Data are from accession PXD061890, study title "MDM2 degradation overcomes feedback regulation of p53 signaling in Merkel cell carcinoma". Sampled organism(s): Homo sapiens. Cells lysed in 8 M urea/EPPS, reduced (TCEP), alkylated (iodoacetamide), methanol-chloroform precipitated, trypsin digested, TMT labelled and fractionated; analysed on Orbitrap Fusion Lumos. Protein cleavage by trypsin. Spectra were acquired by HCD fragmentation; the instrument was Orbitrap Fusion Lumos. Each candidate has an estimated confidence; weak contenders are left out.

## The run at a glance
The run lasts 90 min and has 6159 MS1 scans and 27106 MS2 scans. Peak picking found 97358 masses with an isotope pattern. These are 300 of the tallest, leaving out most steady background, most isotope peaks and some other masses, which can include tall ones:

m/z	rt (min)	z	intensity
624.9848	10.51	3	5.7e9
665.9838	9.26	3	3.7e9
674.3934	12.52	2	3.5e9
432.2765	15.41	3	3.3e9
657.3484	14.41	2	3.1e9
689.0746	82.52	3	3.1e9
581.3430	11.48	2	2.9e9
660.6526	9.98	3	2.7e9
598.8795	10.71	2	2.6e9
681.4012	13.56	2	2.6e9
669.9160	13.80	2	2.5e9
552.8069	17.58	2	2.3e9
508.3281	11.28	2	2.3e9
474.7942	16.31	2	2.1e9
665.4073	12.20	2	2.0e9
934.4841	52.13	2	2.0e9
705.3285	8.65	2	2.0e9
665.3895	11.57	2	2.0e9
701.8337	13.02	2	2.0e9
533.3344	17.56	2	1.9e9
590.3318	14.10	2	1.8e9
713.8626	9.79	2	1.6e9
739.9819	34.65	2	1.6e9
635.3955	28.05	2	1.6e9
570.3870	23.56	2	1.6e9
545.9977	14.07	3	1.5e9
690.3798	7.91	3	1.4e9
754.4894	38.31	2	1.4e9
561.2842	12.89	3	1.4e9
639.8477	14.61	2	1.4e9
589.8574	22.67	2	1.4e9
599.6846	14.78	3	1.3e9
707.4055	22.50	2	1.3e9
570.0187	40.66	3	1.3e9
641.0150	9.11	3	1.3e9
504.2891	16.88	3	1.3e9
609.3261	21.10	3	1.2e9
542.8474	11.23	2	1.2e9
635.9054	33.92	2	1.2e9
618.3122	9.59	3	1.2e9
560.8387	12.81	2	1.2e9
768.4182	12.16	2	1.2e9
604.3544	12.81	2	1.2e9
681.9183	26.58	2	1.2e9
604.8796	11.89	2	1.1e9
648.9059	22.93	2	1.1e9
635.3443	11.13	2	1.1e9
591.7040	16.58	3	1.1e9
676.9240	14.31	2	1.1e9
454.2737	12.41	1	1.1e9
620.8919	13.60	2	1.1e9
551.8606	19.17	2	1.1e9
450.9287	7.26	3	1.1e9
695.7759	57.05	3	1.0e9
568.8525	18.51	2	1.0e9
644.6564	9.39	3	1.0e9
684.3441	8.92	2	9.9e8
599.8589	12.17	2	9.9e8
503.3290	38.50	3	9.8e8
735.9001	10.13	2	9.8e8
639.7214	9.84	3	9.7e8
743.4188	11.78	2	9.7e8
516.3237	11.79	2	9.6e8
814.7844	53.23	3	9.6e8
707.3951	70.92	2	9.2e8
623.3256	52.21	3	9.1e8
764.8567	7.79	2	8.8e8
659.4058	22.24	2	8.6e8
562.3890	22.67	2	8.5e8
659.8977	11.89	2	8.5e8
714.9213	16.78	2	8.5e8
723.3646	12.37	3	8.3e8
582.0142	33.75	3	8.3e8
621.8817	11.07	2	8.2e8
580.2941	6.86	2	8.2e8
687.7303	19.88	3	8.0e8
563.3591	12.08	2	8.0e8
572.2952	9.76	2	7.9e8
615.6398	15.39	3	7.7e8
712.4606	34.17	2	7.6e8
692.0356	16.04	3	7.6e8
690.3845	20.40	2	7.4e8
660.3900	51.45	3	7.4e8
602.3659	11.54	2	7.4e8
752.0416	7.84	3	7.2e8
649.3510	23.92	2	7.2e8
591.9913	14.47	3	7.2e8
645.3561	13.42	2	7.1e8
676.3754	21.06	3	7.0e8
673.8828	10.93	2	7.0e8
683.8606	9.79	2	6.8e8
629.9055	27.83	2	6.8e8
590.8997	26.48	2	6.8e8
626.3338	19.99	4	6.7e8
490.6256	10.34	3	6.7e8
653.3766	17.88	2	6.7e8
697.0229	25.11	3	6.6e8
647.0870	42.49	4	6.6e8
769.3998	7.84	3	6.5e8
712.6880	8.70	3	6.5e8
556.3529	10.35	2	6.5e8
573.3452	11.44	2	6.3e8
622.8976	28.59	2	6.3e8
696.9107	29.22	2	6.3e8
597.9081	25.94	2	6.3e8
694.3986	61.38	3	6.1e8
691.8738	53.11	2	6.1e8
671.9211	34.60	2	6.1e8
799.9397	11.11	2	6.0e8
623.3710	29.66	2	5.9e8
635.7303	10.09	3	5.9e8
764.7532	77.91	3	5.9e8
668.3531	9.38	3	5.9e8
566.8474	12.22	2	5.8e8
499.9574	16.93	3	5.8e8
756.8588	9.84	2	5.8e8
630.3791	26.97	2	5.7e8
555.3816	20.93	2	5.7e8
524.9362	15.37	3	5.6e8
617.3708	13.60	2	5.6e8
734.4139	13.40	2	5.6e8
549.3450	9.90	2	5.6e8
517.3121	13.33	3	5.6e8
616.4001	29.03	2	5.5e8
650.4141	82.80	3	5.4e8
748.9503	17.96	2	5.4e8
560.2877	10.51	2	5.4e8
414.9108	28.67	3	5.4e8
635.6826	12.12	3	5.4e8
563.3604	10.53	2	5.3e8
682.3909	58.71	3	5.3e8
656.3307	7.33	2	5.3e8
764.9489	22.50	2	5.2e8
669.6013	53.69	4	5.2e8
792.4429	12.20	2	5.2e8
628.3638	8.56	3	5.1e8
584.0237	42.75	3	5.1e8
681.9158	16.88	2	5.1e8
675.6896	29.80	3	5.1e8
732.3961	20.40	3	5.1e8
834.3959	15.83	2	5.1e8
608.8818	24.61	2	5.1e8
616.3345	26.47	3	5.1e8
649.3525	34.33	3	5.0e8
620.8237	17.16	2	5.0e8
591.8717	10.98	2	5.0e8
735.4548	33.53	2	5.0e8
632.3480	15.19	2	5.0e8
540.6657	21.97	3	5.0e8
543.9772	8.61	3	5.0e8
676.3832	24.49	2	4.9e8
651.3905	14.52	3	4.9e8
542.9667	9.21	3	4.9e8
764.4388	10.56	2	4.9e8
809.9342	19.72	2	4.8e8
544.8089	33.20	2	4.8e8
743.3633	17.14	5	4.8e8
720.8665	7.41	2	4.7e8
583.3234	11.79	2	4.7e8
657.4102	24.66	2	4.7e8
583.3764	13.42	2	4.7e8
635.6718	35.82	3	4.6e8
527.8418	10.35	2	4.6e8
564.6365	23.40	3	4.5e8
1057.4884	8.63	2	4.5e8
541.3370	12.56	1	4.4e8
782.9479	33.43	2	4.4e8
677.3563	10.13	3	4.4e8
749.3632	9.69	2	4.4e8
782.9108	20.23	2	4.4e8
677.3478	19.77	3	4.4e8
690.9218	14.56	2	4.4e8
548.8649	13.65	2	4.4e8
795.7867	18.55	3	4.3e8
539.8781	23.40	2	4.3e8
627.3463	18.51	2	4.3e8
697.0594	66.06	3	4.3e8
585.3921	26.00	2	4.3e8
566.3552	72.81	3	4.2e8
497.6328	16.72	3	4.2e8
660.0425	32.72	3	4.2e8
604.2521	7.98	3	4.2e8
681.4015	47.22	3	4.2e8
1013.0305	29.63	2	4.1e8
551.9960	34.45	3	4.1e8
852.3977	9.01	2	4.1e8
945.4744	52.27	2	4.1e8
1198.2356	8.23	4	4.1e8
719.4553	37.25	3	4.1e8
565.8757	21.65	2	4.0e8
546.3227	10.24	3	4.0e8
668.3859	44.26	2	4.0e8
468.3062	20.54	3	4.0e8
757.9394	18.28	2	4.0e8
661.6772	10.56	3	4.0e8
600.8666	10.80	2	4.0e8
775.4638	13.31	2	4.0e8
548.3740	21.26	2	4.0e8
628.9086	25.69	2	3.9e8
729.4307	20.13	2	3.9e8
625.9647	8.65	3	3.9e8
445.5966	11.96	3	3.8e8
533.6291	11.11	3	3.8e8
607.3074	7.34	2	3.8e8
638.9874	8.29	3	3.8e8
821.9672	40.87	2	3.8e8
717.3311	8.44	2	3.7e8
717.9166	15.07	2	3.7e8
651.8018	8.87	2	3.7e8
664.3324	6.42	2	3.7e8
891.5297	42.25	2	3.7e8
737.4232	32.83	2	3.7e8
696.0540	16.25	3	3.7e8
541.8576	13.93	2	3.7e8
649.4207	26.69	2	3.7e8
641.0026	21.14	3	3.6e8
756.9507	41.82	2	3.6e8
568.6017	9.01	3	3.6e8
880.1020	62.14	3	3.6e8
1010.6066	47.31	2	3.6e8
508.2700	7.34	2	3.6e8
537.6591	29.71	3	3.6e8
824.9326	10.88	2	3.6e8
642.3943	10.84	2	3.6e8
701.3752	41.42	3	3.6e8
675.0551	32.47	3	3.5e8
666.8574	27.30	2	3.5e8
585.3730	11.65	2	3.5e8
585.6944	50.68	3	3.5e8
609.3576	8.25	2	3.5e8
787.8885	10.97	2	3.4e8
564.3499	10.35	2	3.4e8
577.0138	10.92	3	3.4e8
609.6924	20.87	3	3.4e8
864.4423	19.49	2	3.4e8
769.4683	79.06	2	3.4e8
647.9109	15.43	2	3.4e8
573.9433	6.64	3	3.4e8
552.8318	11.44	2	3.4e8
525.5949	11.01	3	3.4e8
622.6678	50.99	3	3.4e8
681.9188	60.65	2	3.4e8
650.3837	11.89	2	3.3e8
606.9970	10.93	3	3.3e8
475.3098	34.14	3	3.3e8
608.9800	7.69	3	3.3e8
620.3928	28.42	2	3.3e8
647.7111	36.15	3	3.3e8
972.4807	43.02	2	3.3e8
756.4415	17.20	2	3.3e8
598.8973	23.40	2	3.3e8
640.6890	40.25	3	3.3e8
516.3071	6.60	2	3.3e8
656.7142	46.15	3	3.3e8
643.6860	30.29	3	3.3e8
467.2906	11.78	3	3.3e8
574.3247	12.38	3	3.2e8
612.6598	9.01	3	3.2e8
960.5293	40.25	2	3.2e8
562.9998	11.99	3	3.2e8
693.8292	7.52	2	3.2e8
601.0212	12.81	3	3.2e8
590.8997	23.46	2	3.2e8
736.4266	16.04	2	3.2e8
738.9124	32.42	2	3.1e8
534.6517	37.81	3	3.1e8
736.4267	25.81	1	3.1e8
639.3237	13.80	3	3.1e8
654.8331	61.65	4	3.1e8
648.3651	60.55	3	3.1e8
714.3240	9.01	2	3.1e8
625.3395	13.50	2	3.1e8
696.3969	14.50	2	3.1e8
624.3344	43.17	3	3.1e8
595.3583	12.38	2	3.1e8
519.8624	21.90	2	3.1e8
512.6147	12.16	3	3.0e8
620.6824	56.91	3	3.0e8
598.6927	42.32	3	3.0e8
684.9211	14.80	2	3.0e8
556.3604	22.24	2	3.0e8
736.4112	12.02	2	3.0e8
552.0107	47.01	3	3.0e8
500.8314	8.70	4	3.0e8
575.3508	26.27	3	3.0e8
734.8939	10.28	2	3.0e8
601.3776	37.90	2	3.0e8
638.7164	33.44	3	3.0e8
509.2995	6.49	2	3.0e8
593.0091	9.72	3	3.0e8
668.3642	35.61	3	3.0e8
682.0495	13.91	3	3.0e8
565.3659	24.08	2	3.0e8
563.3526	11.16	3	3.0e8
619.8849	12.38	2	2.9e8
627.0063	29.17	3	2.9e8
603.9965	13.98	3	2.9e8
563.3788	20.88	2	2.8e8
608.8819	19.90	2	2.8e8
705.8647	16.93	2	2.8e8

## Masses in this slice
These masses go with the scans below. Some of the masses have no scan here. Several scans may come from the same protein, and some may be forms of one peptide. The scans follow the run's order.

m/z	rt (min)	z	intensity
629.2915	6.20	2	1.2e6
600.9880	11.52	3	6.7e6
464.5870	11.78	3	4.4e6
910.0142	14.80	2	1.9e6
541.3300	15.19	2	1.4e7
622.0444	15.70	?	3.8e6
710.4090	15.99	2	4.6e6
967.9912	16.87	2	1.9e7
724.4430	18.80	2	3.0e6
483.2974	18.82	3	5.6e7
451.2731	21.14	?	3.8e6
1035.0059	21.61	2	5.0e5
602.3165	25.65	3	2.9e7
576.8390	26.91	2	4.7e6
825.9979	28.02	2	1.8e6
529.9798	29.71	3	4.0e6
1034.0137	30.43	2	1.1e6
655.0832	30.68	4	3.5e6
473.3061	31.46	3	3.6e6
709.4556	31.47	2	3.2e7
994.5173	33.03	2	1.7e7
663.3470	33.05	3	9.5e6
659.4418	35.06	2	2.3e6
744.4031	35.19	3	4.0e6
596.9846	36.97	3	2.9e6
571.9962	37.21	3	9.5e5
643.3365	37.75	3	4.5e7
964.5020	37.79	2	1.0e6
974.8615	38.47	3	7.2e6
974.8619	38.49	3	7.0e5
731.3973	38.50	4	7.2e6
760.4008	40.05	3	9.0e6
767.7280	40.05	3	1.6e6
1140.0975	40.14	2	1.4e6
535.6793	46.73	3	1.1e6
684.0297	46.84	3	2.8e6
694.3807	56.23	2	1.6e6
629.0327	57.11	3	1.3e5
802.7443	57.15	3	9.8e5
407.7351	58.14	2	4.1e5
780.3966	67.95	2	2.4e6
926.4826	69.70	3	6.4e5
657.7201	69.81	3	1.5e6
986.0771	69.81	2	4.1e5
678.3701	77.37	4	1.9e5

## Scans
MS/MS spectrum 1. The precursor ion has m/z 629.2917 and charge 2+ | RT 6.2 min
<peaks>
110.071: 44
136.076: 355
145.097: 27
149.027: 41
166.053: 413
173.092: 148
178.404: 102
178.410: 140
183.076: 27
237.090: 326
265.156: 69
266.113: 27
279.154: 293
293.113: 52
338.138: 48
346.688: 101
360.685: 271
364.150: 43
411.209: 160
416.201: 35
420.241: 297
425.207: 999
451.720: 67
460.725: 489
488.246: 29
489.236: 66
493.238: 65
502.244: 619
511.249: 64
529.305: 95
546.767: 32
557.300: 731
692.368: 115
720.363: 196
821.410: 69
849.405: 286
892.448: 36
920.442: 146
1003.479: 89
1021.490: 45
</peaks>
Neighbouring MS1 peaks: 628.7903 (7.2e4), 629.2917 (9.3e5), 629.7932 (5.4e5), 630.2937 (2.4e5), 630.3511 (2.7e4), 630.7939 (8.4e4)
Putative peptide: [+304.2071]-DHYEATAM[+15.9949], confident
Source protein: 26S proteasome non-ATPase regulatory subunit 10 (PSMD10, O75832)
Peak annotations:
110.07  imm. H
136.08  imm. Y
166.05  y1
173.09  y2-CH4SO
237.09  y2
293.11  int. YE
338.14  y3
364.15  int. YEA
416.20  b4-H2O++
420.24  b1
425.21  b4++
451.72  b5-H2O++
460.73  b5++
502.24  b6-H2O++
511.25  b6++
529.31  a2
546.77  b7++
557.30  b2
692.37  a3
720.36  b3
821.41  a4
849.41  b4
892.45  a5
920.44  b5
1003.48  b6-H2O
1021.49  b6

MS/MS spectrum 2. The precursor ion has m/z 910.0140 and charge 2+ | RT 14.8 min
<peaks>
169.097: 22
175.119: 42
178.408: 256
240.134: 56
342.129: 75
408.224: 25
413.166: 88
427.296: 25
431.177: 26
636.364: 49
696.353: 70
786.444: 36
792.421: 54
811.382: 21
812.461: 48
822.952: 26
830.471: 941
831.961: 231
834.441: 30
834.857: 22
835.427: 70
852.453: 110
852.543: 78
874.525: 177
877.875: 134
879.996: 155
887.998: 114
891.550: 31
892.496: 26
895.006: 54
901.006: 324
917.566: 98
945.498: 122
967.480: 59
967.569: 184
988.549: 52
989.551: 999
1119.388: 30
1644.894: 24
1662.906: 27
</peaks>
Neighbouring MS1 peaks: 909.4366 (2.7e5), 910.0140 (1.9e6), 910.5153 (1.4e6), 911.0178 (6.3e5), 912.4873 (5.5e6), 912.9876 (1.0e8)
Putative peptide: [+304.2071]-K[+304.2071]DDPTLLSSGR with a sodium ion in place of a proton (+21.982 Da) (unlocalised), tentative
Source protein: Protein-L-isoaspartate(D-aspartate) O-methyltransferase (PCMT1, P22061), if the peptide is right
Peak annotations:
175.12  y1
812.46  y8-H2O
822.95  b10++
830.47  y8
874.53  b2
901.01  p-H2O++
945.50  y9
989.55  b3
1644.89  b10

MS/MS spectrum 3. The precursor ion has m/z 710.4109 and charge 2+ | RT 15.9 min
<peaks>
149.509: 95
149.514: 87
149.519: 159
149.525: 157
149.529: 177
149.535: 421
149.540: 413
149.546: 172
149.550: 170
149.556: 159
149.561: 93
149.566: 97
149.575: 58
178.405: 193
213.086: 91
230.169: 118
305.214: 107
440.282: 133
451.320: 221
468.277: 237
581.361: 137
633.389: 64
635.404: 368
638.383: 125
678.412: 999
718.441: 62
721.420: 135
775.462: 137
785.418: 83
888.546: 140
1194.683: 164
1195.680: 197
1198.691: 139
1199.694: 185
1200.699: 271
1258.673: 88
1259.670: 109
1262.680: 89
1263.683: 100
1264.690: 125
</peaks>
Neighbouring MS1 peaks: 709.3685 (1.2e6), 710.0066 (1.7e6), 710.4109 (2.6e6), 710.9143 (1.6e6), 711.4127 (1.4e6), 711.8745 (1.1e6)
Putative peptide: [+304.2071]-YLGM[+15.9949]PSK[+304.2071], confident
Source protein: Inactive dipeptidyl peptidase 10 (DPP10, Q8N608)
Peak annotations:
305.21  whole tag
440.28  a1
451.32  y1
468.28  b1
581.36  b2
635.40  y3
638.38  b3
678.41  p-CH4SO++
718.44  y4-CH4SO
721.42  b4-CH4SO
775.46  y5-CH4SO
785.42  b4
888.55  y6-CH4SO

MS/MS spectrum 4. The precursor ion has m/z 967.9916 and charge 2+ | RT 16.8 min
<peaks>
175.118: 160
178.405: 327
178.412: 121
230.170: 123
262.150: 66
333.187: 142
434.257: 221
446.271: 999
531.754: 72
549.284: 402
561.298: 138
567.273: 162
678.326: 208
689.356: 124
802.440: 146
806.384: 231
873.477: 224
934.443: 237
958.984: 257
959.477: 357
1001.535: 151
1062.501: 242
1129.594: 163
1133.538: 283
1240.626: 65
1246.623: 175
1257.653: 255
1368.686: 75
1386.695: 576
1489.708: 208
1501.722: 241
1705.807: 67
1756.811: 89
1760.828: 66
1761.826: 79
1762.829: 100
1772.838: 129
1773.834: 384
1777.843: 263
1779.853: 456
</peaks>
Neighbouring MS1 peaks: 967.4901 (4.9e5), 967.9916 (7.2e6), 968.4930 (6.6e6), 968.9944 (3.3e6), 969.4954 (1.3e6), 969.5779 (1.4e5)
Putative peptide: [+304.2071]-EDEQQQALQDIASR, confident
Source protein: DNA ligase 3 (LIG3, P49916)
Peak annotations:
175.12  y1
262.15  y2
333.19  y3
434.26  b1
446.27  y4
549.28  b2
561.30  y5
678.33  b3
689.36  y6
802.44  y7
806.38  b4
873.48  y8
934.44  b5
958.98  p-H2O++
959.48  p-NH3++
1001.54  y9
1062.50  b6
1129.59  y10
1133.54  b7
1240.63  y11-NH3
1246.62  b8
1257.65  y11
1368.69  y12-H2O
1386.70  y12
1489.71  b10
1501.72  y13

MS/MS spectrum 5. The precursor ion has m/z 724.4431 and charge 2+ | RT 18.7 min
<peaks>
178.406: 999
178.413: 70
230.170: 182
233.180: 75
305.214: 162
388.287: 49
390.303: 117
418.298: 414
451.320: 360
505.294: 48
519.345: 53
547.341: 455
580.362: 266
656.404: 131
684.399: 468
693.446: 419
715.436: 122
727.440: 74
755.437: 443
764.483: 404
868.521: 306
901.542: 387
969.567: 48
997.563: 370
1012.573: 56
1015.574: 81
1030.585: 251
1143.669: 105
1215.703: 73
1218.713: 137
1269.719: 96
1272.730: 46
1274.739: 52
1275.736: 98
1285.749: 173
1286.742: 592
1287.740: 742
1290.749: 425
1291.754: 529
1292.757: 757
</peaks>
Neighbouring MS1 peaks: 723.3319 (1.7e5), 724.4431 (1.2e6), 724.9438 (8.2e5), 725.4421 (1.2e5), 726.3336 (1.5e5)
Putative peptide: [+304.2071]-LEHALEK[+304.2071], confident
Source protein: Lipopolysaccharide-responsive and beige-like anchor protein (LRBA, P50851) (or a close relative)
Peak annotations:
305.21  whole tag
390.30  a1
418.30  b1
451.32  y1
519.35  a2
547.34  b2
580.36  y2
656.40  a3
684.40  b3
693.45  y3
715.44  p-H2O++
727.44  a4
755.44  b4
764.48  y4
868.52  b5
901.54  y5
969.57  a6
997.56  b6
1012.57  y6-H2O
1030.59  y6

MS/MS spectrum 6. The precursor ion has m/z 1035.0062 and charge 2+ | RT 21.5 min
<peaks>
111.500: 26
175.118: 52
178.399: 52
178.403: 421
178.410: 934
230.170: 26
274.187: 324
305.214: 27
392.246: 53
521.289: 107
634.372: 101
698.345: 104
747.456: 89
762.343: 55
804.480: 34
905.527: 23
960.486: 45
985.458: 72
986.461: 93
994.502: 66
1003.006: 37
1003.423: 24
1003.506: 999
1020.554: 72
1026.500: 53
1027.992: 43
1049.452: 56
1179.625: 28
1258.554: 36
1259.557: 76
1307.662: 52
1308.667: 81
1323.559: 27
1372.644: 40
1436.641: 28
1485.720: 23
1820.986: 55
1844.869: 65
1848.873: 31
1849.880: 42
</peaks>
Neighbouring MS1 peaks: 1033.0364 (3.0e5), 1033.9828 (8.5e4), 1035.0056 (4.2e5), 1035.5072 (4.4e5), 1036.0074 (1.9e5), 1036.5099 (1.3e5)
Putative peptide: [+304.2071]-SELLGTDSAEPEM[+15.9949]DVR, confident
Source protein: Vesicle transport protein USE1 (USE1, Q9NZ43)
Peak annotations:
175.12  y1
274.19  y2
305.21  whole tag
392.25  b1
521.29  b2
634.37  b3
698.35  y6-CH4SO
747.46  b4
762.34  y6
804.48  b5
905.53  b6
985.46  y9-CH4SO
1003.01  p-CH4SO++
1020.55  b7
1049.45  y9
1258.55  y12-CH4SO
1307.66  b10
1308.67  b10 13C

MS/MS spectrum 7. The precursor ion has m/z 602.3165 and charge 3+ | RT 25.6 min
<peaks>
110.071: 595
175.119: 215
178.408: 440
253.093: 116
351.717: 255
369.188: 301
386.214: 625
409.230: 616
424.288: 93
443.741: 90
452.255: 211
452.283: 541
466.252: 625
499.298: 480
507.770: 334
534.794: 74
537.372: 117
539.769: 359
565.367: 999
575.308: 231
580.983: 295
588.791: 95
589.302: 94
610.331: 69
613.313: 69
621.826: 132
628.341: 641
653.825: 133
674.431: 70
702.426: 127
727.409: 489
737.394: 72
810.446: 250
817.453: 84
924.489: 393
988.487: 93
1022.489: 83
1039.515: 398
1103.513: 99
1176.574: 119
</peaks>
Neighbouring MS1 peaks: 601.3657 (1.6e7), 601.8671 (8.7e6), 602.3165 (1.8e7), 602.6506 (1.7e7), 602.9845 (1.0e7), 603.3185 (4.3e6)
Putative peptide: [+304.2071]-FLHDNM[+15.9949]VEIPNR, confident
Source protein: DNA ligase 3 (LIG3, P49916)
Peak annotations:
110.07  imm. H
175.12  y1
253.09  int. HD
351.72  b3++
369.19  y3-NH3
386.21  y3
409.23  b4++
424.29  a1
452.28  b1
466.25  b5++
499.30  y4
537.37  a2
539.77  b6++
565.37  b2
580.98  p-CH4SO+++
589.30  b7++
610.33  y5-H2O
628.34  y5
653.83  b8++
674.43  a3
702.43  b3
727.41  y6
810.45  y7-CH4SO
817.45  b4
924.49  y8-CH4SO
988.49  y8
1039.52  y9-CH4SO
1103.51  y9
1176.57  y10-CH4SO

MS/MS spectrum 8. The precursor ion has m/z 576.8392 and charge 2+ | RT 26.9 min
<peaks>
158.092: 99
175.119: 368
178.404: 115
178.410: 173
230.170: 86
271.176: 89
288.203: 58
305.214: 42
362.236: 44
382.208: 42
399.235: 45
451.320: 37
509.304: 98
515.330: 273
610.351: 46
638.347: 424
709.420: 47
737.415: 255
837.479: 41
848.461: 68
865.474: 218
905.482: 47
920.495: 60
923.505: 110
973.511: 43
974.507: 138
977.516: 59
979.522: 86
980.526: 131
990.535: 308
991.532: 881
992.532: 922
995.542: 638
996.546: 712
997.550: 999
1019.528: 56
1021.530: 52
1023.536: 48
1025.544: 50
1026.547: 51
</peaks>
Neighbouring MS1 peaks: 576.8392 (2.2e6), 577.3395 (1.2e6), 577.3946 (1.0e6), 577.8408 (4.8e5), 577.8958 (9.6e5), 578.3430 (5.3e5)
Putative peptide: [+304.2071]-GFEVQLR, confident
Source protein: Sodium channel and clathrin linker 1 (SCLT1, Q96NL6)
Peak annotations:
158.09  y1-NH3
175.12  y1
271.18  y2-NH3
288.20  y2
305.21  whole tag
362.24  b1
399.24  y3-NH3
509.30  b2
515.33  y4
610.35  a3
638.35  b3
709.42  a4
737.42  b4
837.48  a5
865.47  b5

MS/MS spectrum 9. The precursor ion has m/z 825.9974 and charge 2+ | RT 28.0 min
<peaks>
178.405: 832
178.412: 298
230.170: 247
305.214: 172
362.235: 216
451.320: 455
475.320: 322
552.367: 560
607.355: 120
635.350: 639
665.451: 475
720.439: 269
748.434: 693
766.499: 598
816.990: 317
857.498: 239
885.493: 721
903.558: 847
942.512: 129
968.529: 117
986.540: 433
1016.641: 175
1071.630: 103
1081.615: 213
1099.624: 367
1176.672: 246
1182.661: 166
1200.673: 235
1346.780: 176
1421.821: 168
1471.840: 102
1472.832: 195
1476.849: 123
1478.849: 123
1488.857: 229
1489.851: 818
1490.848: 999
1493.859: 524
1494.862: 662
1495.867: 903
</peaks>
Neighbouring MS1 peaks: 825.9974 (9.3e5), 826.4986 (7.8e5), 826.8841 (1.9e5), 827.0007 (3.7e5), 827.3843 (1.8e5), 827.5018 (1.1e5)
Putative peptide: [+304.2071]-GIC[+57.0215]IHTLTK[+304.2071], confident
Source protein: F-box-like/WD repeat-containing protein TBL1XR1 (TBL1XR1, Q9BZK7)
Peak annotations:
305.21  whole tag
362.24  b1
451.32  y1
475.32  b2
552.37  y2
607.36  a3
635.35  b3
665.45  y3
720.44  a4
748.43  b4
766.50  y4
816.99  p-H2O++
857.50  a5
885.49  b5
903.56  y5
968.53  b6-H2O
986.54  b6
1016.64  y6
1071.63  a7
1081.62  b7-H2O
1099.62  b7
1176.67  y7
1182.66  b8-H2O
1200.67  b8

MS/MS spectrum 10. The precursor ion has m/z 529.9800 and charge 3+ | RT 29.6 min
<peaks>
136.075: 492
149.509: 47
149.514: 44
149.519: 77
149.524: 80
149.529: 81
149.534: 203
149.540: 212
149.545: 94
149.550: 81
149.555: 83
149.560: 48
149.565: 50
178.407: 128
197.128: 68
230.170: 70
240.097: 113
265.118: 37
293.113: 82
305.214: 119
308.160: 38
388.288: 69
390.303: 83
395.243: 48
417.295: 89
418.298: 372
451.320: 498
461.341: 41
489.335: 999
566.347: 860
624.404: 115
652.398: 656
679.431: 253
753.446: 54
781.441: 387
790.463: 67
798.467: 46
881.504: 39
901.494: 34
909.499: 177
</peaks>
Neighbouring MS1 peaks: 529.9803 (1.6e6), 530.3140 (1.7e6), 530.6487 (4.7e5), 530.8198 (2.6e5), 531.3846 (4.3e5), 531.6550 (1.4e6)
Putative peptide: [+304.2071]-LAYEQLDK[+304.2071], confident
Source protein: Rho family-interacting cell polarization regulator 2 (RIPOR2, Q9Y4F9)
Peak annotations:
136.08  imm. Y
265.12  int. YE-CO
293.11  int. YE
305.21  whole tag
390.30  a1
395.24  y4-H2O++
418.30  b1
451.32  y1
461.34  a2
489.34  b2
566.35  y2
624.40  a3
652.40  b3
679.43  y3
753.45  a4
781.44  b4
790.46  y4-NH3
881.50  a5
909.50  b5

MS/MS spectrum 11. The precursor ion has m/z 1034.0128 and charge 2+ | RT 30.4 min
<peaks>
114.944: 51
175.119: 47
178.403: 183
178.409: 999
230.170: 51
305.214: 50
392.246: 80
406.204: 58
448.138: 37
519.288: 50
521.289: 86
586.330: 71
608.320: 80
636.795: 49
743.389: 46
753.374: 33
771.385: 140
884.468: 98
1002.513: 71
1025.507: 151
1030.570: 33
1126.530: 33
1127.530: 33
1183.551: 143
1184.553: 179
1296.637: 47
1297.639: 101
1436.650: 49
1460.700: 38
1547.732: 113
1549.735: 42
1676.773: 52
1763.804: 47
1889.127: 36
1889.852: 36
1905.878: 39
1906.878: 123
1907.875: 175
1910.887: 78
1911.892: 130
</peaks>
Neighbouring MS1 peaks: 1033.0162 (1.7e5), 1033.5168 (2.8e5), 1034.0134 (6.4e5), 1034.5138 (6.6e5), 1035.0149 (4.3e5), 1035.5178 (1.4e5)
Putative peptide: [+304.2071]-SESYIGGNC[+57.0215]YILSGSR, confident
Source protein: Lipopolysaccharide-responsive and beige-like anchor protein (LRBA, P50851)
Peak annotations:
175.12  y1
305.21  whole tag
392.25  b1
406.20  y4
519.29  y5
521.29  b2
608.32  b3
743.39  a4
753.37  b4-H2O
771.39  b4
884.47  b5
1126.53  y10
1127.53  y10 13C
1183.55  y11
1184.55  y11 13C
1296.64  y12

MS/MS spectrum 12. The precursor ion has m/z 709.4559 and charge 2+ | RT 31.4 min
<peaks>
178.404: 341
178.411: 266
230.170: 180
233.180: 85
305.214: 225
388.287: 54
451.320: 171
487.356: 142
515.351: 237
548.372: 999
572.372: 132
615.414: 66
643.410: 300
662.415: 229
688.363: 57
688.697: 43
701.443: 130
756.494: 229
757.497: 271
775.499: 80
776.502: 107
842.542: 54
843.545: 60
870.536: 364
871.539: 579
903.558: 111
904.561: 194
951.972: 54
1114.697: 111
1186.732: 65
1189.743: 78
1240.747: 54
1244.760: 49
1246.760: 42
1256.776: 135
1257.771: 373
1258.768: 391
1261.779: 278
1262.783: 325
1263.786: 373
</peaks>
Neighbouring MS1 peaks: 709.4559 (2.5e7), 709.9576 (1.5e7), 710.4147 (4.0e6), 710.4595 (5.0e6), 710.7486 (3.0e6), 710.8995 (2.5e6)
Putative peptide: [+304.2071]-PIGALNPK[+304.2071], confident
Source protein: Lipopolysaccharide-responsive and beige-like anchor protein (LRBA, P50851) (or a close relative)
Peak annotations:
305.21  whole tag
451.32  y1
487.36  a2
515.35  b2
548.37  y2
572.37  b3
615.41  a4
643.41  b4
662.42  y3
756.49  b5
775.50  y4
842.54  a6
870.54  b6
903.56  y6

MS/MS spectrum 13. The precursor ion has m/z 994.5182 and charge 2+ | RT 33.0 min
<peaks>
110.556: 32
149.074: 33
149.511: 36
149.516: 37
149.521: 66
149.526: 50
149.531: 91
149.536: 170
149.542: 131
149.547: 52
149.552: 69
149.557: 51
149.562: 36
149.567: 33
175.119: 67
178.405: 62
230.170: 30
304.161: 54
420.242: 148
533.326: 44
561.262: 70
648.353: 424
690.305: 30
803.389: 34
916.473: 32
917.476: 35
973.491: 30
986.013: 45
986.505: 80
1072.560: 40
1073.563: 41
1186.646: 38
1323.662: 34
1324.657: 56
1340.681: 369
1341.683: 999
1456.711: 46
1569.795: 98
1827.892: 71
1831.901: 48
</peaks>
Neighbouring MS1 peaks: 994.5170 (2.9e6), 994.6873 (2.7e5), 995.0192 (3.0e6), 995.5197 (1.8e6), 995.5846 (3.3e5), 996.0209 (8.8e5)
Putative peptide: [+304.2071]-DLDPNNVIIEQEER, confident
Source protein: Zinc finger CCHC domain-containing protein 17 (ZCCHC17, Q9NP64)
Peak annotations:
175.12  y1
304.16  y2
420.24  b1
533.33  b2
561.26  y4
648.35  b3
690.31  y5
803.39  y6
916.47  y7
917.48  y7 13C
973.49  b6
986.01  p-NH3++
986.51  p-NH3++ 13C
1072.56  b7
1073.56  b7 13C
1323.66  y11-NH3
1340.68  y11

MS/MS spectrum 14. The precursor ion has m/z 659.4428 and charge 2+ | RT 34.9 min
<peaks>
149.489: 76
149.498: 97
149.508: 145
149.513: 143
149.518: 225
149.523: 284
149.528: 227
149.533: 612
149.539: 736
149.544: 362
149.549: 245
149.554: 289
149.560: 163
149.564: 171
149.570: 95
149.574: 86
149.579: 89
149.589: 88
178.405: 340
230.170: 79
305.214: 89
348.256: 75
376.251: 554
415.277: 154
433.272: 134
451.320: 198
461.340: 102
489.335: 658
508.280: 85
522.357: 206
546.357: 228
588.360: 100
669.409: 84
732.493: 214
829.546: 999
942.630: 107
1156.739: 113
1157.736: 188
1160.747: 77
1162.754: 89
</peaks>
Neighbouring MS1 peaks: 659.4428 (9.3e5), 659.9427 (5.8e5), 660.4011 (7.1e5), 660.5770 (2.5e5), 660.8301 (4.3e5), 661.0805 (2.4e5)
Putative peptide: [+304.2071]-ALPPIAK[+304.2071], confident
Source protein: Lipopolysaccharide-responsive and beige-like anchor protein (LRBA, P50851) (or a close relative)
Peak annotations:
305.21  whole tag
348.26  a1
376.25  b1
415.28  y5++
451.32  y1
461.34  a2
489.34  b2
522.36  y2
732.49  y4
829.55  y5
942.63  y6

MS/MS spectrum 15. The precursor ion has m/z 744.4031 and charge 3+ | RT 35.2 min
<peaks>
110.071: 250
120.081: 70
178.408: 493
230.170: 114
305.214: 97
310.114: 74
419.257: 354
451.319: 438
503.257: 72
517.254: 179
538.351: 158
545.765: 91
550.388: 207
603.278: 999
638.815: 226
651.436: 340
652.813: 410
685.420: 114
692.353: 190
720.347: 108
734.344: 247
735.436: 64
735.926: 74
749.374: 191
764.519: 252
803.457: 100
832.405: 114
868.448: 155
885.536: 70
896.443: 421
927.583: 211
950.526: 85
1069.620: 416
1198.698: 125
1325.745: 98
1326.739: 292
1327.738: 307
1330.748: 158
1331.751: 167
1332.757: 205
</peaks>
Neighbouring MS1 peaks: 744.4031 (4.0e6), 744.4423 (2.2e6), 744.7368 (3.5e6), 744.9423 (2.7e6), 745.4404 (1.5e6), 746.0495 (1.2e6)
Putative peptide: [+304.2071]-GSAGDGFHGDVYLTVK[+304.2071], confident
Source protein: DNA ligase 3 (LIG3, P49916)
Peak annotations:
110.07  imm. H
120.08  imm. F
305.21  whole tag
310.11  int. HGD
451.32  y1
517.25  b8++
545.77  b9++
550.39  y2
603.28  b10++
651.44  y3
652.81  b11++
692.35  b5
734.34  b12++
749.37  b6
764.52  y4
832.41  b14-H2O++
868.45  a7
896.44  b7
927.58  y5
1198.70  y8

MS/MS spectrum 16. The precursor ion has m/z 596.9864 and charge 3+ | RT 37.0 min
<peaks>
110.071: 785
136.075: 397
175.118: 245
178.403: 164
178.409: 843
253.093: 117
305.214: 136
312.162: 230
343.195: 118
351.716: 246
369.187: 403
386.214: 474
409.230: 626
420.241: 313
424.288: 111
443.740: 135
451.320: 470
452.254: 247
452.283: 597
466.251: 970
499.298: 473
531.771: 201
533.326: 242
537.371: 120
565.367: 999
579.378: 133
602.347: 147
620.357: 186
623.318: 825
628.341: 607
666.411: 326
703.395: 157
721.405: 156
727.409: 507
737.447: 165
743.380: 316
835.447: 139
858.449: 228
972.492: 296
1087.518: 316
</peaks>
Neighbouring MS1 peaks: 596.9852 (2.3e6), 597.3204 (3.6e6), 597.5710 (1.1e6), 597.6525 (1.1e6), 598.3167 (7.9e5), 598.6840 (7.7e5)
Relative to scan 7, the neutral mass is about 15.99 Da lighter. The peaks in common include that scan's b3++, b4++, b5++, y1, y3, y4, y5 and y6. Moved by the same mass, divided by the ion's charge: scan 7's b6++ to 531.77, y8 to 972.49, y9 to 1087.52.
Putative peptide: [+304.2071]-FLHDNMVEIPNR, confident
Source protein: DNA ligase 3 (LIG3, P49916)
Peak annotations:
110.07  imm. H
175.12  y1
253.09  int. HD
305.21  whole tag
351.72  b3++
369.19  y3-NH3
386.21  y3
409.23  b4++
424.29  a1
452.28  b1
466.25  b5++
499.30  y4
531.77  b6++
537.37  a2
565.37  b2
628.34  y5
727.41  y6
858.45  y7
972.49  y8
1087.52  y9

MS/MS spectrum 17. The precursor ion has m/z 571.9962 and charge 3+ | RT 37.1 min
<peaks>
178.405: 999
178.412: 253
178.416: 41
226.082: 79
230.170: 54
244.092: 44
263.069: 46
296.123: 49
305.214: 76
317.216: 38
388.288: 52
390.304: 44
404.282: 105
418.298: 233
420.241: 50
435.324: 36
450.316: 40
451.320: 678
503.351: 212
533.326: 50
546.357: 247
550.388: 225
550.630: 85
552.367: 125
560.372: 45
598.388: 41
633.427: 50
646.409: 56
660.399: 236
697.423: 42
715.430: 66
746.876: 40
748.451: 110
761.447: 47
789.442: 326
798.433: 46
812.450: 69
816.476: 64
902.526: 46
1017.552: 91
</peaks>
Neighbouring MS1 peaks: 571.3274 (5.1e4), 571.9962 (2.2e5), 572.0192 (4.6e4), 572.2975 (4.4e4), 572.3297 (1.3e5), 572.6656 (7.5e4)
Putative peptide: [+304.2071]-LQNELDM[+15.9949]VK[+304.2071], confident
Source protein: DNA ligase 3 (LIG3, P49916)
Peak annotations:
226.08  int. NE-H2O
244.09  int. NE
263.07  int. DM[+15.9949]
305.21  whole tag
390.30  a1
418.30  b1
451.32  y1
546.36  b2
550.39  y2
633.43  y3-CH4SO
660.40  b3
697.42  y3
748.45  y4-CH4SO
761.45  a4
789.44  b4
812.45  y4
902.53  b5
1017.55  b6

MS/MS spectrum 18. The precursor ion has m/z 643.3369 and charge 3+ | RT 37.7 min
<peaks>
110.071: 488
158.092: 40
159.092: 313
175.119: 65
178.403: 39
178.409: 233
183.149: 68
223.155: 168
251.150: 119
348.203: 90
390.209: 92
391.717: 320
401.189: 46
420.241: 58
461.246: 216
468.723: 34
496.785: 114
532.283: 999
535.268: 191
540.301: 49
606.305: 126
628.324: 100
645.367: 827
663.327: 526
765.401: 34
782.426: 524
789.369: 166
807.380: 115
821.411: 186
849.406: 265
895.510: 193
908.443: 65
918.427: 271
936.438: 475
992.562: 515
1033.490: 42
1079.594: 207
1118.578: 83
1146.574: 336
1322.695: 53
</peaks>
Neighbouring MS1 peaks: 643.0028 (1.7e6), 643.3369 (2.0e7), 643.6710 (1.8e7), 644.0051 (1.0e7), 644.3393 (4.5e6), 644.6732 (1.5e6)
Putative peptide: [+304.2071]-DDAGWSPLHIAASAGR, confident
Source protein: 26S proteasome non-ATPase regulatory subunit 10 (PSMD10, O75832)
Peak annotations:
110.07  imm. H
158.09  y1-NH3
159.09  imm. W
175.12  y1
223.16  int. LH-CO
251.15  int. LH
348.20  int. PLH
390.21  y4
391.72  y8++
420.24  b1
461.25  y5
496.79  y10++
532.28  y6
535.27  b2
540.30  y11++
606.31  b3
645.37  y7
663.33  b4
765.40  y8-NH3
782.43  y8
821.41  a5
849.41  b5
895.51  y9
908.44  a6
918.43  b6-H2O
936.44  b6
992.56  y10
1033.49  b7
1079.59  y11
1118.58  a8
1146.57  b8
1322.70  y13

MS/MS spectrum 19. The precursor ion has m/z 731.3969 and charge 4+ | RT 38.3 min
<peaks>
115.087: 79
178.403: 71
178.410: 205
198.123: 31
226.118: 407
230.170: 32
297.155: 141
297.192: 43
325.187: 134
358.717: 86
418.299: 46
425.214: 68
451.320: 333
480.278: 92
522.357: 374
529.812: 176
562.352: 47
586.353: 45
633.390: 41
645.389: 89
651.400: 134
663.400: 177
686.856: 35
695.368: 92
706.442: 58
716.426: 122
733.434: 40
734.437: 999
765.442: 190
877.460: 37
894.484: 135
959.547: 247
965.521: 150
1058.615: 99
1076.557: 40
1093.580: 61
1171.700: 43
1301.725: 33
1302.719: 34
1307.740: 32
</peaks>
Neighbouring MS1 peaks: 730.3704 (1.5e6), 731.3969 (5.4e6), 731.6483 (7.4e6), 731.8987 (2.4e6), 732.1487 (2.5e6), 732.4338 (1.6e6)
Putative peptide: [+304.2071]-LGSTAPQVLSTSSPAQQAENEAK[+304.2071], confident
Source protein: NSFL1 cofactor p47 (NSFL1C, Q9UNZ2)
Peak annotations:
198.12  int. PQ-CO
226.12  int. PQ
297.16  int. APQ
325.19  int. PQV
418.30  b1
425.21  int. PAQQ
451.32  y1
522.36  y2
562.35  b3
633.39  y3-H2O
645.39  b4-H2O
651.40  y3
663.40  b4
686.86  y10-NH3++
695.37  y10++
706.44  a5
716.43  b5-H2O
734.44  b5
765.44  y4
877.46  y5-NH3
894.48  y5
959.55  b7
965.52  y6
1058.62  b8
1076.56  y7-NH3
1093.58  y7
1171.70  b9

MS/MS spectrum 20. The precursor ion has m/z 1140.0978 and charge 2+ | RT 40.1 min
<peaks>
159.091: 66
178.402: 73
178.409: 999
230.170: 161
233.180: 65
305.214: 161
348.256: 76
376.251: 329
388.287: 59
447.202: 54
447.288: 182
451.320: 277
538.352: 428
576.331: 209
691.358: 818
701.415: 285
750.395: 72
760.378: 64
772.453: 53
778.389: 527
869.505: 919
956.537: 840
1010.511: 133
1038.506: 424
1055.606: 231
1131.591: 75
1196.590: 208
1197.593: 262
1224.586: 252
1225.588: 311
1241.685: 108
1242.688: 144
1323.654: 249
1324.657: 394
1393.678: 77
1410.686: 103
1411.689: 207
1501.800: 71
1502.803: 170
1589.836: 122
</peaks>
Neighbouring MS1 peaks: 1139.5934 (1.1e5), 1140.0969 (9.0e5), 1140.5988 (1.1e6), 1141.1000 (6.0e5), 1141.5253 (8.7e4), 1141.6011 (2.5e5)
Putative peptide: [+304.2071]-AAEDSPYWVSPAYSK[+304.2071], confident
Source protein: WD repeat-containing protein 70 (WDR70, Q9NW82)
Peak annotations:
159.09  imm. W
305.21  whole tag
348.26  a1
376.25  b1
447.20  int. PYW
447.29  b2
451.32  y1
538.35  y2
576.33  b3
691.36  b4
701.42  y3
750.40  a5
760.38  b5-H2O
772.45  y4
778.39  b5
869.51  y5
956.54  y6
1010.51  a7
1038.51  b7
1055.61  y7
1131.59  p-NH3++
1196.59  a8
1197.59  a8 13C
1224.59  b8
1225.59  b8 13C
1241.69  y8
1242.69  y8 13C
1323.65  b9
1324.66  b9 13C
1410.69  b10
1501.80  y10

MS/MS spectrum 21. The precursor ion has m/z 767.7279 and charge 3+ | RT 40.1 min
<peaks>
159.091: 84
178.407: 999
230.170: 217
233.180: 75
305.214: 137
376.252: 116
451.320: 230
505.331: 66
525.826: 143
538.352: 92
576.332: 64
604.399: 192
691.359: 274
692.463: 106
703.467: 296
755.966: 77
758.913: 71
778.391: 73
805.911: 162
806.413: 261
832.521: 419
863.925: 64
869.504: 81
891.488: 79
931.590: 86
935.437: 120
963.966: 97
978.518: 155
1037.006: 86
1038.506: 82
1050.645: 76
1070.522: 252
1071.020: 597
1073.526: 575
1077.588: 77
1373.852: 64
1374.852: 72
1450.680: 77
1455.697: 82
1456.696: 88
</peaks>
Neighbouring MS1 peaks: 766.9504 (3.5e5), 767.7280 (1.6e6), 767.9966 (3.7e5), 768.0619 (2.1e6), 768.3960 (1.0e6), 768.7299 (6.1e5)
Putative peptide: no reliable match

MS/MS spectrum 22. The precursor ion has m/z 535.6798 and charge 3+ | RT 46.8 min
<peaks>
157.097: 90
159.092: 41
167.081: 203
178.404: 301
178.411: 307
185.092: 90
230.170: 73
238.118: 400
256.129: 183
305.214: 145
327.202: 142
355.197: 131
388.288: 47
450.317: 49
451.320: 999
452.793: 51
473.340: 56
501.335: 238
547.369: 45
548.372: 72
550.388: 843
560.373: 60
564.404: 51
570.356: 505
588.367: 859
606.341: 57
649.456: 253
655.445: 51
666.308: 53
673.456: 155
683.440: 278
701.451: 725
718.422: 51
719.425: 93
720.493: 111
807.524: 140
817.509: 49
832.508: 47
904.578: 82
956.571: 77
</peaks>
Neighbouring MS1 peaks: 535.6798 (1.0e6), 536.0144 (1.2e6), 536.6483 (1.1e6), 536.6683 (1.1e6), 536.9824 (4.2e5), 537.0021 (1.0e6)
Putative peptide: [+304.2071]-PVSIPSAVVK[+304.2071], confident
Source protein: Reticulon-3 (RTN3, O95197)
Peak annotations:
157.10  int. PS-CO
167.08  int. PS-H2O
185.09  int. PS
238.12  int. PSA-H2O
256.13  int. PSA
305.21  whole tag
355.20  int. PSAV
451.32  y1
452.79  y6++
473.34  a2
501.34  b2
550.39  y2
560.37  a3
570.36  b3-H2O
588.37  b3
649.46  y3
673.46  a4
683.44  b4-H2O
701.45  b4
720.49  y4
807.52  y5
904.58  y6
956.57  b7

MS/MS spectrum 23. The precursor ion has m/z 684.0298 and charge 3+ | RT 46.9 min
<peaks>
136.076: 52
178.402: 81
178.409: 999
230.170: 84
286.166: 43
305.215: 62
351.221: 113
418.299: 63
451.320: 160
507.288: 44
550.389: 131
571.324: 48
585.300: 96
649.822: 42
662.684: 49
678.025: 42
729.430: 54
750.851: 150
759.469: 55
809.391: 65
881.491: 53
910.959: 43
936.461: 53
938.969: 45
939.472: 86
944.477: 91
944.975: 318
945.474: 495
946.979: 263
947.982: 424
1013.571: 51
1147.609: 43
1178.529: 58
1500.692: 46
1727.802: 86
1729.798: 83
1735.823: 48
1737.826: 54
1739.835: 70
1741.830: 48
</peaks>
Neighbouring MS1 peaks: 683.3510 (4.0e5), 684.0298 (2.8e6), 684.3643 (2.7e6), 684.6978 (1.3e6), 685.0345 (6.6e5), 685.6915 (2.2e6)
Putative peptide: [+304.2071]-LNNLIC[+57.0215]DESDVK[+304.2071] + a sodium ion in place of a proton (+21.982 Da) (site open), tentative
Source protein: Elongator complex protein 4 (ELP4, Q96EB1), if the peptide is right
Peak annotations:
305.22  whole tag
418.30  b1
451.32  y1
550.39  y2
678.03  p-H2O+++
759.47  b4
881.49  y5
1178.53  y7
1500.69  b10

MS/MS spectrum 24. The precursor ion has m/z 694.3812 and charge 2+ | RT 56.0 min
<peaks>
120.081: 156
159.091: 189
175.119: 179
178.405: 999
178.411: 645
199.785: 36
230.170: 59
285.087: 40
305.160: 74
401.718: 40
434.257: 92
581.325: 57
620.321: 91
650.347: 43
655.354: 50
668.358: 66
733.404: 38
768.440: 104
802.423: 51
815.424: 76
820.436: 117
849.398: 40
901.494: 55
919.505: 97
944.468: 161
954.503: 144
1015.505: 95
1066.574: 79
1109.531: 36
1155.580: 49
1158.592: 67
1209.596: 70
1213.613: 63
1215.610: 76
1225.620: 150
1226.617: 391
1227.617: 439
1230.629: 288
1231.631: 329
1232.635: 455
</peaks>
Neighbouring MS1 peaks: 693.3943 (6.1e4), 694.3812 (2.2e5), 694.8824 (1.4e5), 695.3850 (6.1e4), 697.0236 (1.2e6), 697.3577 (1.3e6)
Putative peptide: [+304.2071]-EGELSVFFR, confident
Source protein: Ubiquitin carboxyl-terminal hydrolase MINDY-1 (MINDY1, Q8N5J2)
Peak annotations:
120.08  imm. F
175.12  y1
305.16  y2-NH3
434.26  b1
620.32  b3
655.35  y5
733.40  b4
768.44  y6
802.42  b5-H2O
820.44  b5
901.49  b6-H2O
919.51  b6
954.50  y8
1066.57  b7

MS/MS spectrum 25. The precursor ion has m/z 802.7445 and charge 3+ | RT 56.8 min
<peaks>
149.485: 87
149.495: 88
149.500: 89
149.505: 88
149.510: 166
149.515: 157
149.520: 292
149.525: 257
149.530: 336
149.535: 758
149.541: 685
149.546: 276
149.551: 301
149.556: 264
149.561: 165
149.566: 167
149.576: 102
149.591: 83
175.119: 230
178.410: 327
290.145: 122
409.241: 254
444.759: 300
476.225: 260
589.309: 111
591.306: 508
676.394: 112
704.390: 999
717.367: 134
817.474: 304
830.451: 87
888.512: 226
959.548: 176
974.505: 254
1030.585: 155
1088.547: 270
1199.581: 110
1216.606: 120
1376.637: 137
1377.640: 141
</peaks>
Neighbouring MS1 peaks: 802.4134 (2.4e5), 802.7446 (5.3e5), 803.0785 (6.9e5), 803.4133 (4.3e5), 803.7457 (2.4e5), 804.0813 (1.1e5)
Putative peptide: [+304.2071]-DGNLIAAAC[+57.0215]QNGSIQIWDR, confident
Source protein: WD repeat-containing protein 70 (WDR70, Q9NW82)
Peak annotations:
175.12  y1
290.15  y2
476.23  y3
589.31  y4
591.31  b3
676.39  a4
704.39  b4
717.37  y5
817.47  b5
830.45  y6
888.51  b6
959.55  b7
974.51  y8
1030.59  b8
1088.55  y9
1199.58  y10-NH3
1216.61  y10
1376.64  y11
1377.64  y11 13C

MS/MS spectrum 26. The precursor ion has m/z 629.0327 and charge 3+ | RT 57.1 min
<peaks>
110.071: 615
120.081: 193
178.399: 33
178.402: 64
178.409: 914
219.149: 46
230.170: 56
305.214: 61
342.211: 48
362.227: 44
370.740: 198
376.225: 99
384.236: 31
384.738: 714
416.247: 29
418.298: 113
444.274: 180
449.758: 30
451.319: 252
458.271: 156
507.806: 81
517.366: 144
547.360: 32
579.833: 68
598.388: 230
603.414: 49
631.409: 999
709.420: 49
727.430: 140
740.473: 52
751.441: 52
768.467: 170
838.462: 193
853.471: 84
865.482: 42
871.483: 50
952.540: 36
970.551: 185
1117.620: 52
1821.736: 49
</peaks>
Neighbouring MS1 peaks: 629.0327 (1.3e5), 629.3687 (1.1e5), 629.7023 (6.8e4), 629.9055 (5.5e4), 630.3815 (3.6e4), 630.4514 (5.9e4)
Putative peptide: none found

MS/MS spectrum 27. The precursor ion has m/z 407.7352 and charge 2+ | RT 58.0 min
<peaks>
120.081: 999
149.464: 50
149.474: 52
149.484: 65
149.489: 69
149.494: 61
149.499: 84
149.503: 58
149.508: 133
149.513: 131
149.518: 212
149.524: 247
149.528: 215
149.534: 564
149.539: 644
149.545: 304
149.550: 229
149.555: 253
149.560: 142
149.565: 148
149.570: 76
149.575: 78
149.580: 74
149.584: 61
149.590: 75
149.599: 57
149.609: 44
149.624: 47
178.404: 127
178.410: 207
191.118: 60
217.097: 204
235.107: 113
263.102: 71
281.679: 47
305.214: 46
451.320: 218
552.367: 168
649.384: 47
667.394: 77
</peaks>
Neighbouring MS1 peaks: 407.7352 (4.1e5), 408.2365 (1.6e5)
Putative peptide: unassigned

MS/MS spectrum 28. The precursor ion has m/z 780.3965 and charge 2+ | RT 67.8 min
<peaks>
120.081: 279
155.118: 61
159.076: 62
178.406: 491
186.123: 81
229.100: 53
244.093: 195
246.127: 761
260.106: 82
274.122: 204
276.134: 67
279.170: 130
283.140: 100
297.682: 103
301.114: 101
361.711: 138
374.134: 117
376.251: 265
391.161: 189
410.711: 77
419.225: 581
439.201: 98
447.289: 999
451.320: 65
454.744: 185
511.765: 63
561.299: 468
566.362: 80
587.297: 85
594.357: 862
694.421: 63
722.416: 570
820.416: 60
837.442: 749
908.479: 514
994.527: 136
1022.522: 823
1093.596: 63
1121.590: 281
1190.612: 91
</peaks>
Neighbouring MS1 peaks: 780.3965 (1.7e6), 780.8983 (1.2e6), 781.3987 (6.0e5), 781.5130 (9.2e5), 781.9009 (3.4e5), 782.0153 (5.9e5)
Putative peptide: [+304.2071]-AAFQDANVC[+57.0215]LF, confident
Source protein: DNA ligase 3 (LIG3, P49916)
Peak annotations:
120.08  imm. F
244.09  int. QD
246.13  int. C[+57.0215]L-CO
260.11  int. VC[+57.0215]
274.12  int. C[+57.0215]L
276.13  int. FQ
279.17  y2
301.11  int. DAN
376.25  b1
391.16  int. FQD
439.20  y3
447.29  b2
566.36  a3
594.36  b3
694.42  a4
722.42  b4
820.42  b5-NH3
837.44  b5
908.48  b6
994.53  a7
1022.52  b7
1093.60  a8
1121.59  b8

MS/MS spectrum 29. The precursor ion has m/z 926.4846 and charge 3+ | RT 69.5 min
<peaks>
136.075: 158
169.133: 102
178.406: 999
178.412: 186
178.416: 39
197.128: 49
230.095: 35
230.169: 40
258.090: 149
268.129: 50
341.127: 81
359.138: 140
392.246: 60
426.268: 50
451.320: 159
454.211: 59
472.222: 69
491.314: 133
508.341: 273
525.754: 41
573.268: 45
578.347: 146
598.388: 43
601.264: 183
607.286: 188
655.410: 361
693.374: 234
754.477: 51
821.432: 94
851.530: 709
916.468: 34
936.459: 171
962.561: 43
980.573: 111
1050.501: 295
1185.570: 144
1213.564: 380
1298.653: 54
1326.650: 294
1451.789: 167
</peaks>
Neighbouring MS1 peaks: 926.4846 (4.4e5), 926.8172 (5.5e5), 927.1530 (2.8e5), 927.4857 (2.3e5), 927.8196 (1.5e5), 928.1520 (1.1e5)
Putative peptide: [+304.2071]-SVSDQDNYIPC[+57.0215]TLEPVFGK[+304.2071], confident
Source protein: Dysferlin (DYSF, O75923)
Peak annotations:
136.08  imm. Y
169.13  int. PV-CO
197.13  int. PV
230.10  int. PC[+57.0215]-CO
258.09  int. PC[+57.0215]
341.13  int. PC[+57.0215]T-H2O
359.14  int. PC[+57.0215]T
392.25  b1
426.27  y5++
451.32  y1
472.22  int. IPC[+57.0215]T
491.31  b2
508.34  y2
578.35  b3
601.26  int. PC[+57.0215]TLE
655.41  y3
693.37  b4
754.48  y4
821.43  b5
851.53  y5
936.46  b6
962.56  y6-H2O
980.57  y6
1050.50  b7
1185.57  a8
1213.56  b8
1298.65  a9
1326.65  b9
1451.79  y10

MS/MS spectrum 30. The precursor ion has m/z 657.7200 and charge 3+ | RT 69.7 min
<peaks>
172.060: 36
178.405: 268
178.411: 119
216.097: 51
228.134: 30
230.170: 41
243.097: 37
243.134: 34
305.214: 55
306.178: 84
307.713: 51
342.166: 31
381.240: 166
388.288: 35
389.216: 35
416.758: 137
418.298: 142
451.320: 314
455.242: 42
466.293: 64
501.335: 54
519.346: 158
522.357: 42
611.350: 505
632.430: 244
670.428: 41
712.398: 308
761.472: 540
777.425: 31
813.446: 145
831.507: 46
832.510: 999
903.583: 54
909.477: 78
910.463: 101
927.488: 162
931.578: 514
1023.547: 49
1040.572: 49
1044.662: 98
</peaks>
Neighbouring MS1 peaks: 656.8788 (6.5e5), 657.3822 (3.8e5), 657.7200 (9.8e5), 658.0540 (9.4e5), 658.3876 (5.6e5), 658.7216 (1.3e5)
Putative peptide: [+304.2071]-ITLEAVLNTTC[+57.0215]K[+304.2071], confident
Source protein: Zinc finger CCHC domain-containing protein 17 (ZCCHC17, Q9NP64)
Peak annotations:
216.10  int. NT
228.13  int. LN
243.13  int. LE
305.21  whole tag
306.18  y2++
418.30  b1
451.32  y1
455.24  y5-H2O++
501.34  b2-H2O
519.35  b2
611.35  y2
632.43  b3
712.40  y3
761.47  b4
777.43  y11++
813.45  y4
832.51  b5
903.58  a6
909.48  y5-H2O
910.46  y5-NH3
927.49  y5
931.58  b6
1023.55  y6-NH3
1040.57  y6
1044.66  b7

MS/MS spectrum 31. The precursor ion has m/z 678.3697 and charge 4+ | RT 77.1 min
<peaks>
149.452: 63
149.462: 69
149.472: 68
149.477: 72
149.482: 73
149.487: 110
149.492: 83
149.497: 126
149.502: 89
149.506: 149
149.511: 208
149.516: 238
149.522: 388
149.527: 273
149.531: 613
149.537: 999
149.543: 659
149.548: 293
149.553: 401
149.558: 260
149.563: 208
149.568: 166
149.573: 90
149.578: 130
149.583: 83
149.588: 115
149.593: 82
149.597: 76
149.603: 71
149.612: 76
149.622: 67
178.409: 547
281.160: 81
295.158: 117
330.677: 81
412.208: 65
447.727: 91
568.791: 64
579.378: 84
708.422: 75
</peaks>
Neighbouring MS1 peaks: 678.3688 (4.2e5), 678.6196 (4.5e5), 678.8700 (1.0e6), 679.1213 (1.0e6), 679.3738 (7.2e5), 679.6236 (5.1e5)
Putative peptide: [+304.2071]-M[+15.9949]HAYALELLFDQLHEGAK[+304.2071], leaning
Source protein: Protein-L-isoaspartate(D-aspartate) O-methyltransferase (PCMT1, P22061), if the peptide is right
Peak annotations:
295.16  b2++
330.68  b3++
412.21  b4++
447.73  b5++
568.79  b7++
579.38  y3
708.42  y4

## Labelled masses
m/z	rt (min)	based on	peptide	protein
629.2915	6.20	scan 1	[+304.2071]-DHYEATAM[+15.9949]	PSMD10
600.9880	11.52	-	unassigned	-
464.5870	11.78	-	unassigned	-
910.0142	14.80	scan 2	[+304.2071]-K[+304.2071]DDPTLLSSGR with a sodium ion in place of a proton (+21.982 Da) (unlocalised) (only a guess)	PCMT1, if the peptide is right
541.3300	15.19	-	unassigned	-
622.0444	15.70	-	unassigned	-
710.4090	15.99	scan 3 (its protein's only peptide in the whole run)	[+304.2071]-YLGM[+15.9949]PSK[+304.2071]	DPP10 (rests on one peptide)
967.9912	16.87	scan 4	[+304.2071]-EDEQQQALQDIASR	LIG3
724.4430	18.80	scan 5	[+304.2071]-LEHALEK[+304.2071]	LRBA (or a close relative)
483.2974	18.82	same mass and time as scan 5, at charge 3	[+304.2071]-LEHALEK[+304.2071]	LRBA (or a close relative)
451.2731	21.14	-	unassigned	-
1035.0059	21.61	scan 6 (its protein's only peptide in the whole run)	[+304.2071]-SELLGTDSAEPEM[+15.9949]DVR	USE1 (rests on one peptide)
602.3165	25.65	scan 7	[+304.2071]-FLHDNM[+15.9949]VEIPNR	LIG3
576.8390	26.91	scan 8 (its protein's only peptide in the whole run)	[+304.2071]-GFEVQLR	SCLT1 (rests on one peptide)
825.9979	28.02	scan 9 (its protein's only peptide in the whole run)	[+304.2071]-GIC[+57.0215]IHTLTK[+304.2071]	TBL1XR1 (rests on one peptide)
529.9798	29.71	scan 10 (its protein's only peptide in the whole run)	[+304.2071]-LAYEQLDK[+304.2071]	RIPOR2 (rests on one peptide)
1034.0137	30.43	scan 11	[+304.2071]-SESYIGGNC[+57.0215]YILSGSR	LRBA
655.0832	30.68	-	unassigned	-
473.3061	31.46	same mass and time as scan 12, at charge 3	[+304.2071]-PIGALNPK[+304.2071]	LRBA (or a close relative)
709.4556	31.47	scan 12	[+304.2071]-PIGALNPK[+304.2071]	LRBA (or a close relative)
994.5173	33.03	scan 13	[+304.2071]-DLDPNNVIIEQEER	ZCCHC17
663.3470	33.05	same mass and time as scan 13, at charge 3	[+304.2071]-DLDPNNVIIEQEER	ZCCHC17
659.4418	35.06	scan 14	[+304.2071]-ALPPIAK[+304.2071]	LRBA (or a close relative)
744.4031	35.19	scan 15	[+304.2071]-GSAGDGFHGDVYLTVK[+304.2071]	LIG3
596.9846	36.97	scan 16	[+304.2071]-FLHDNMVEIPNR	LIG3
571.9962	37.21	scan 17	[+304.2071]-LQNELDM[+15.9949]VK[+304.2071]	LIG3
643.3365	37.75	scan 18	[+304.2071]-DDAGWSPLHIAASAGR	PSMD10
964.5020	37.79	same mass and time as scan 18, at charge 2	[+304.2071]-DDAGWSPLHIAASAGR	PSMD10
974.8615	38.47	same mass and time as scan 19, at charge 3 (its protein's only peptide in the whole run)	[+304.2071]-LGSTAPQVLSTSSPAQQAENEAK[+304.2071]	NSFL1C (rests on one peptide)
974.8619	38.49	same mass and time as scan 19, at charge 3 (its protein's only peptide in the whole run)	[+304.2071]-LGSTAPQVLSTSSPAQQAENEAK[+304.2071]	NSFL1C (rests on one peptide)
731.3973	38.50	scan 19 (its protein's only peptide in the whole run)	[+304.2071]-LGSTAPQVLSTSSPAQQAENEAK[+304.2071]	NSFL1C (rests on one peptide)
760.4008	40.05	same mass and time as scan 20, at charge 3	[+304.2071]-AAEDSPYWVSPAYSK[+304.2071]	WDR70
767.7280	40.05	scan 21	unassigned	-
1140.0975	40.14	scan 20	[+304.2071]-AAEDSPYWVSPAYSK[+304.2071]	WDR70
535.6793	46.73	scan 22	[+304.2071]-PVSIPSAVVK[+304.2071]	RTN3
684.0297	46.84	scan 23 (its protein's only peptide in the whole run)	[+304.2071]-LNNLIC[+57.0215]DESDVK[+304.2071] plus a sodium ion in place of a proton (+21.982 Da), site not determined (only a guess)	ELP4, if the peptide is right (rests on one peptide)
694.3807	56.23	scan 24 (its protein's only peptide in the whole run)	[+304.2071]-EGELSVFFR	MINDY1 (rests on one peptide)
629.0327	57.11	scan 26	unassigned	-
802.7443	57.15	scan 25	[+304.2071]-DGNLIAAAC[+57.0215]QNGSIQIWDR	WDR70
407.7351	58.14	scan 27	unassigned	-
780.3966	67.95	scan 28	[+304.2071]-AAFQDANVC[+57.0215]LF	LIG3
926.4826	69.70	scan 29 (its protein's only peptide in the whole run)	[+304.2071]-SVSDQDNYIPC[+57.0215]TLEPVFGK[+304.2071]	DYSF (rests on one peptide)
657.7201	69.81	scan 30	[+304.2071]-ITLEAVLNTTC[+57.0215]K[+304.2071]	ZCCHC17
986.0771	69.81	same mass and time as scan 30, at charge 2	[+304.2071]-ITLEAVLNTTC[+57.0215]K[+304.2071]	ZCCHC17
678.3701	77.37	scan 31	[+304.2071]-M[+15.9949]HAYALELLFDQLHEGAK[+304.2071] (uncertain)	PCMT1, if the peptide is right

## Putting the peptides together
- Scans 1 and 18: 2 peptides of 26S proteasome non-ATPase regulatory subunit 10 (PSMD10, O75832). These scans cover residues 70-85 and 136-143 of its 226 residues.
- Scans 4, 7, 15, 16, 17 and 28: 5 peptides of DNA ligase 3 (LIG3, P49916). These scans cover residues 293-308, 390-403, 583-593, 616-627 and 741-749 of its 1009 residues.
- Scans 5, 11, 12 and 14: 4 peptides of Lipopolysaccharide-responsive and beige-like anchor protein (LRBA, P50851). These scans cover residues 218-224, 1800-1806, 2272-2279 and 2647-2662 of its 2863 residues. 3 of the peptides could also come from a close relative.
- Scans 13 and 30: 2 peptides of Zinc finger CCHC domain-containing protein 17 (ZCCHC17, Q9NP64). These scans cover residues 97-110 and 123-134 of its 241 residues.
- Scans 20 and 25: 2 peptides of WD repeat-containing protein 70 (WDR70, Q9NW82). These scans cover residues 343-361 and 612-626 of its 654 residues.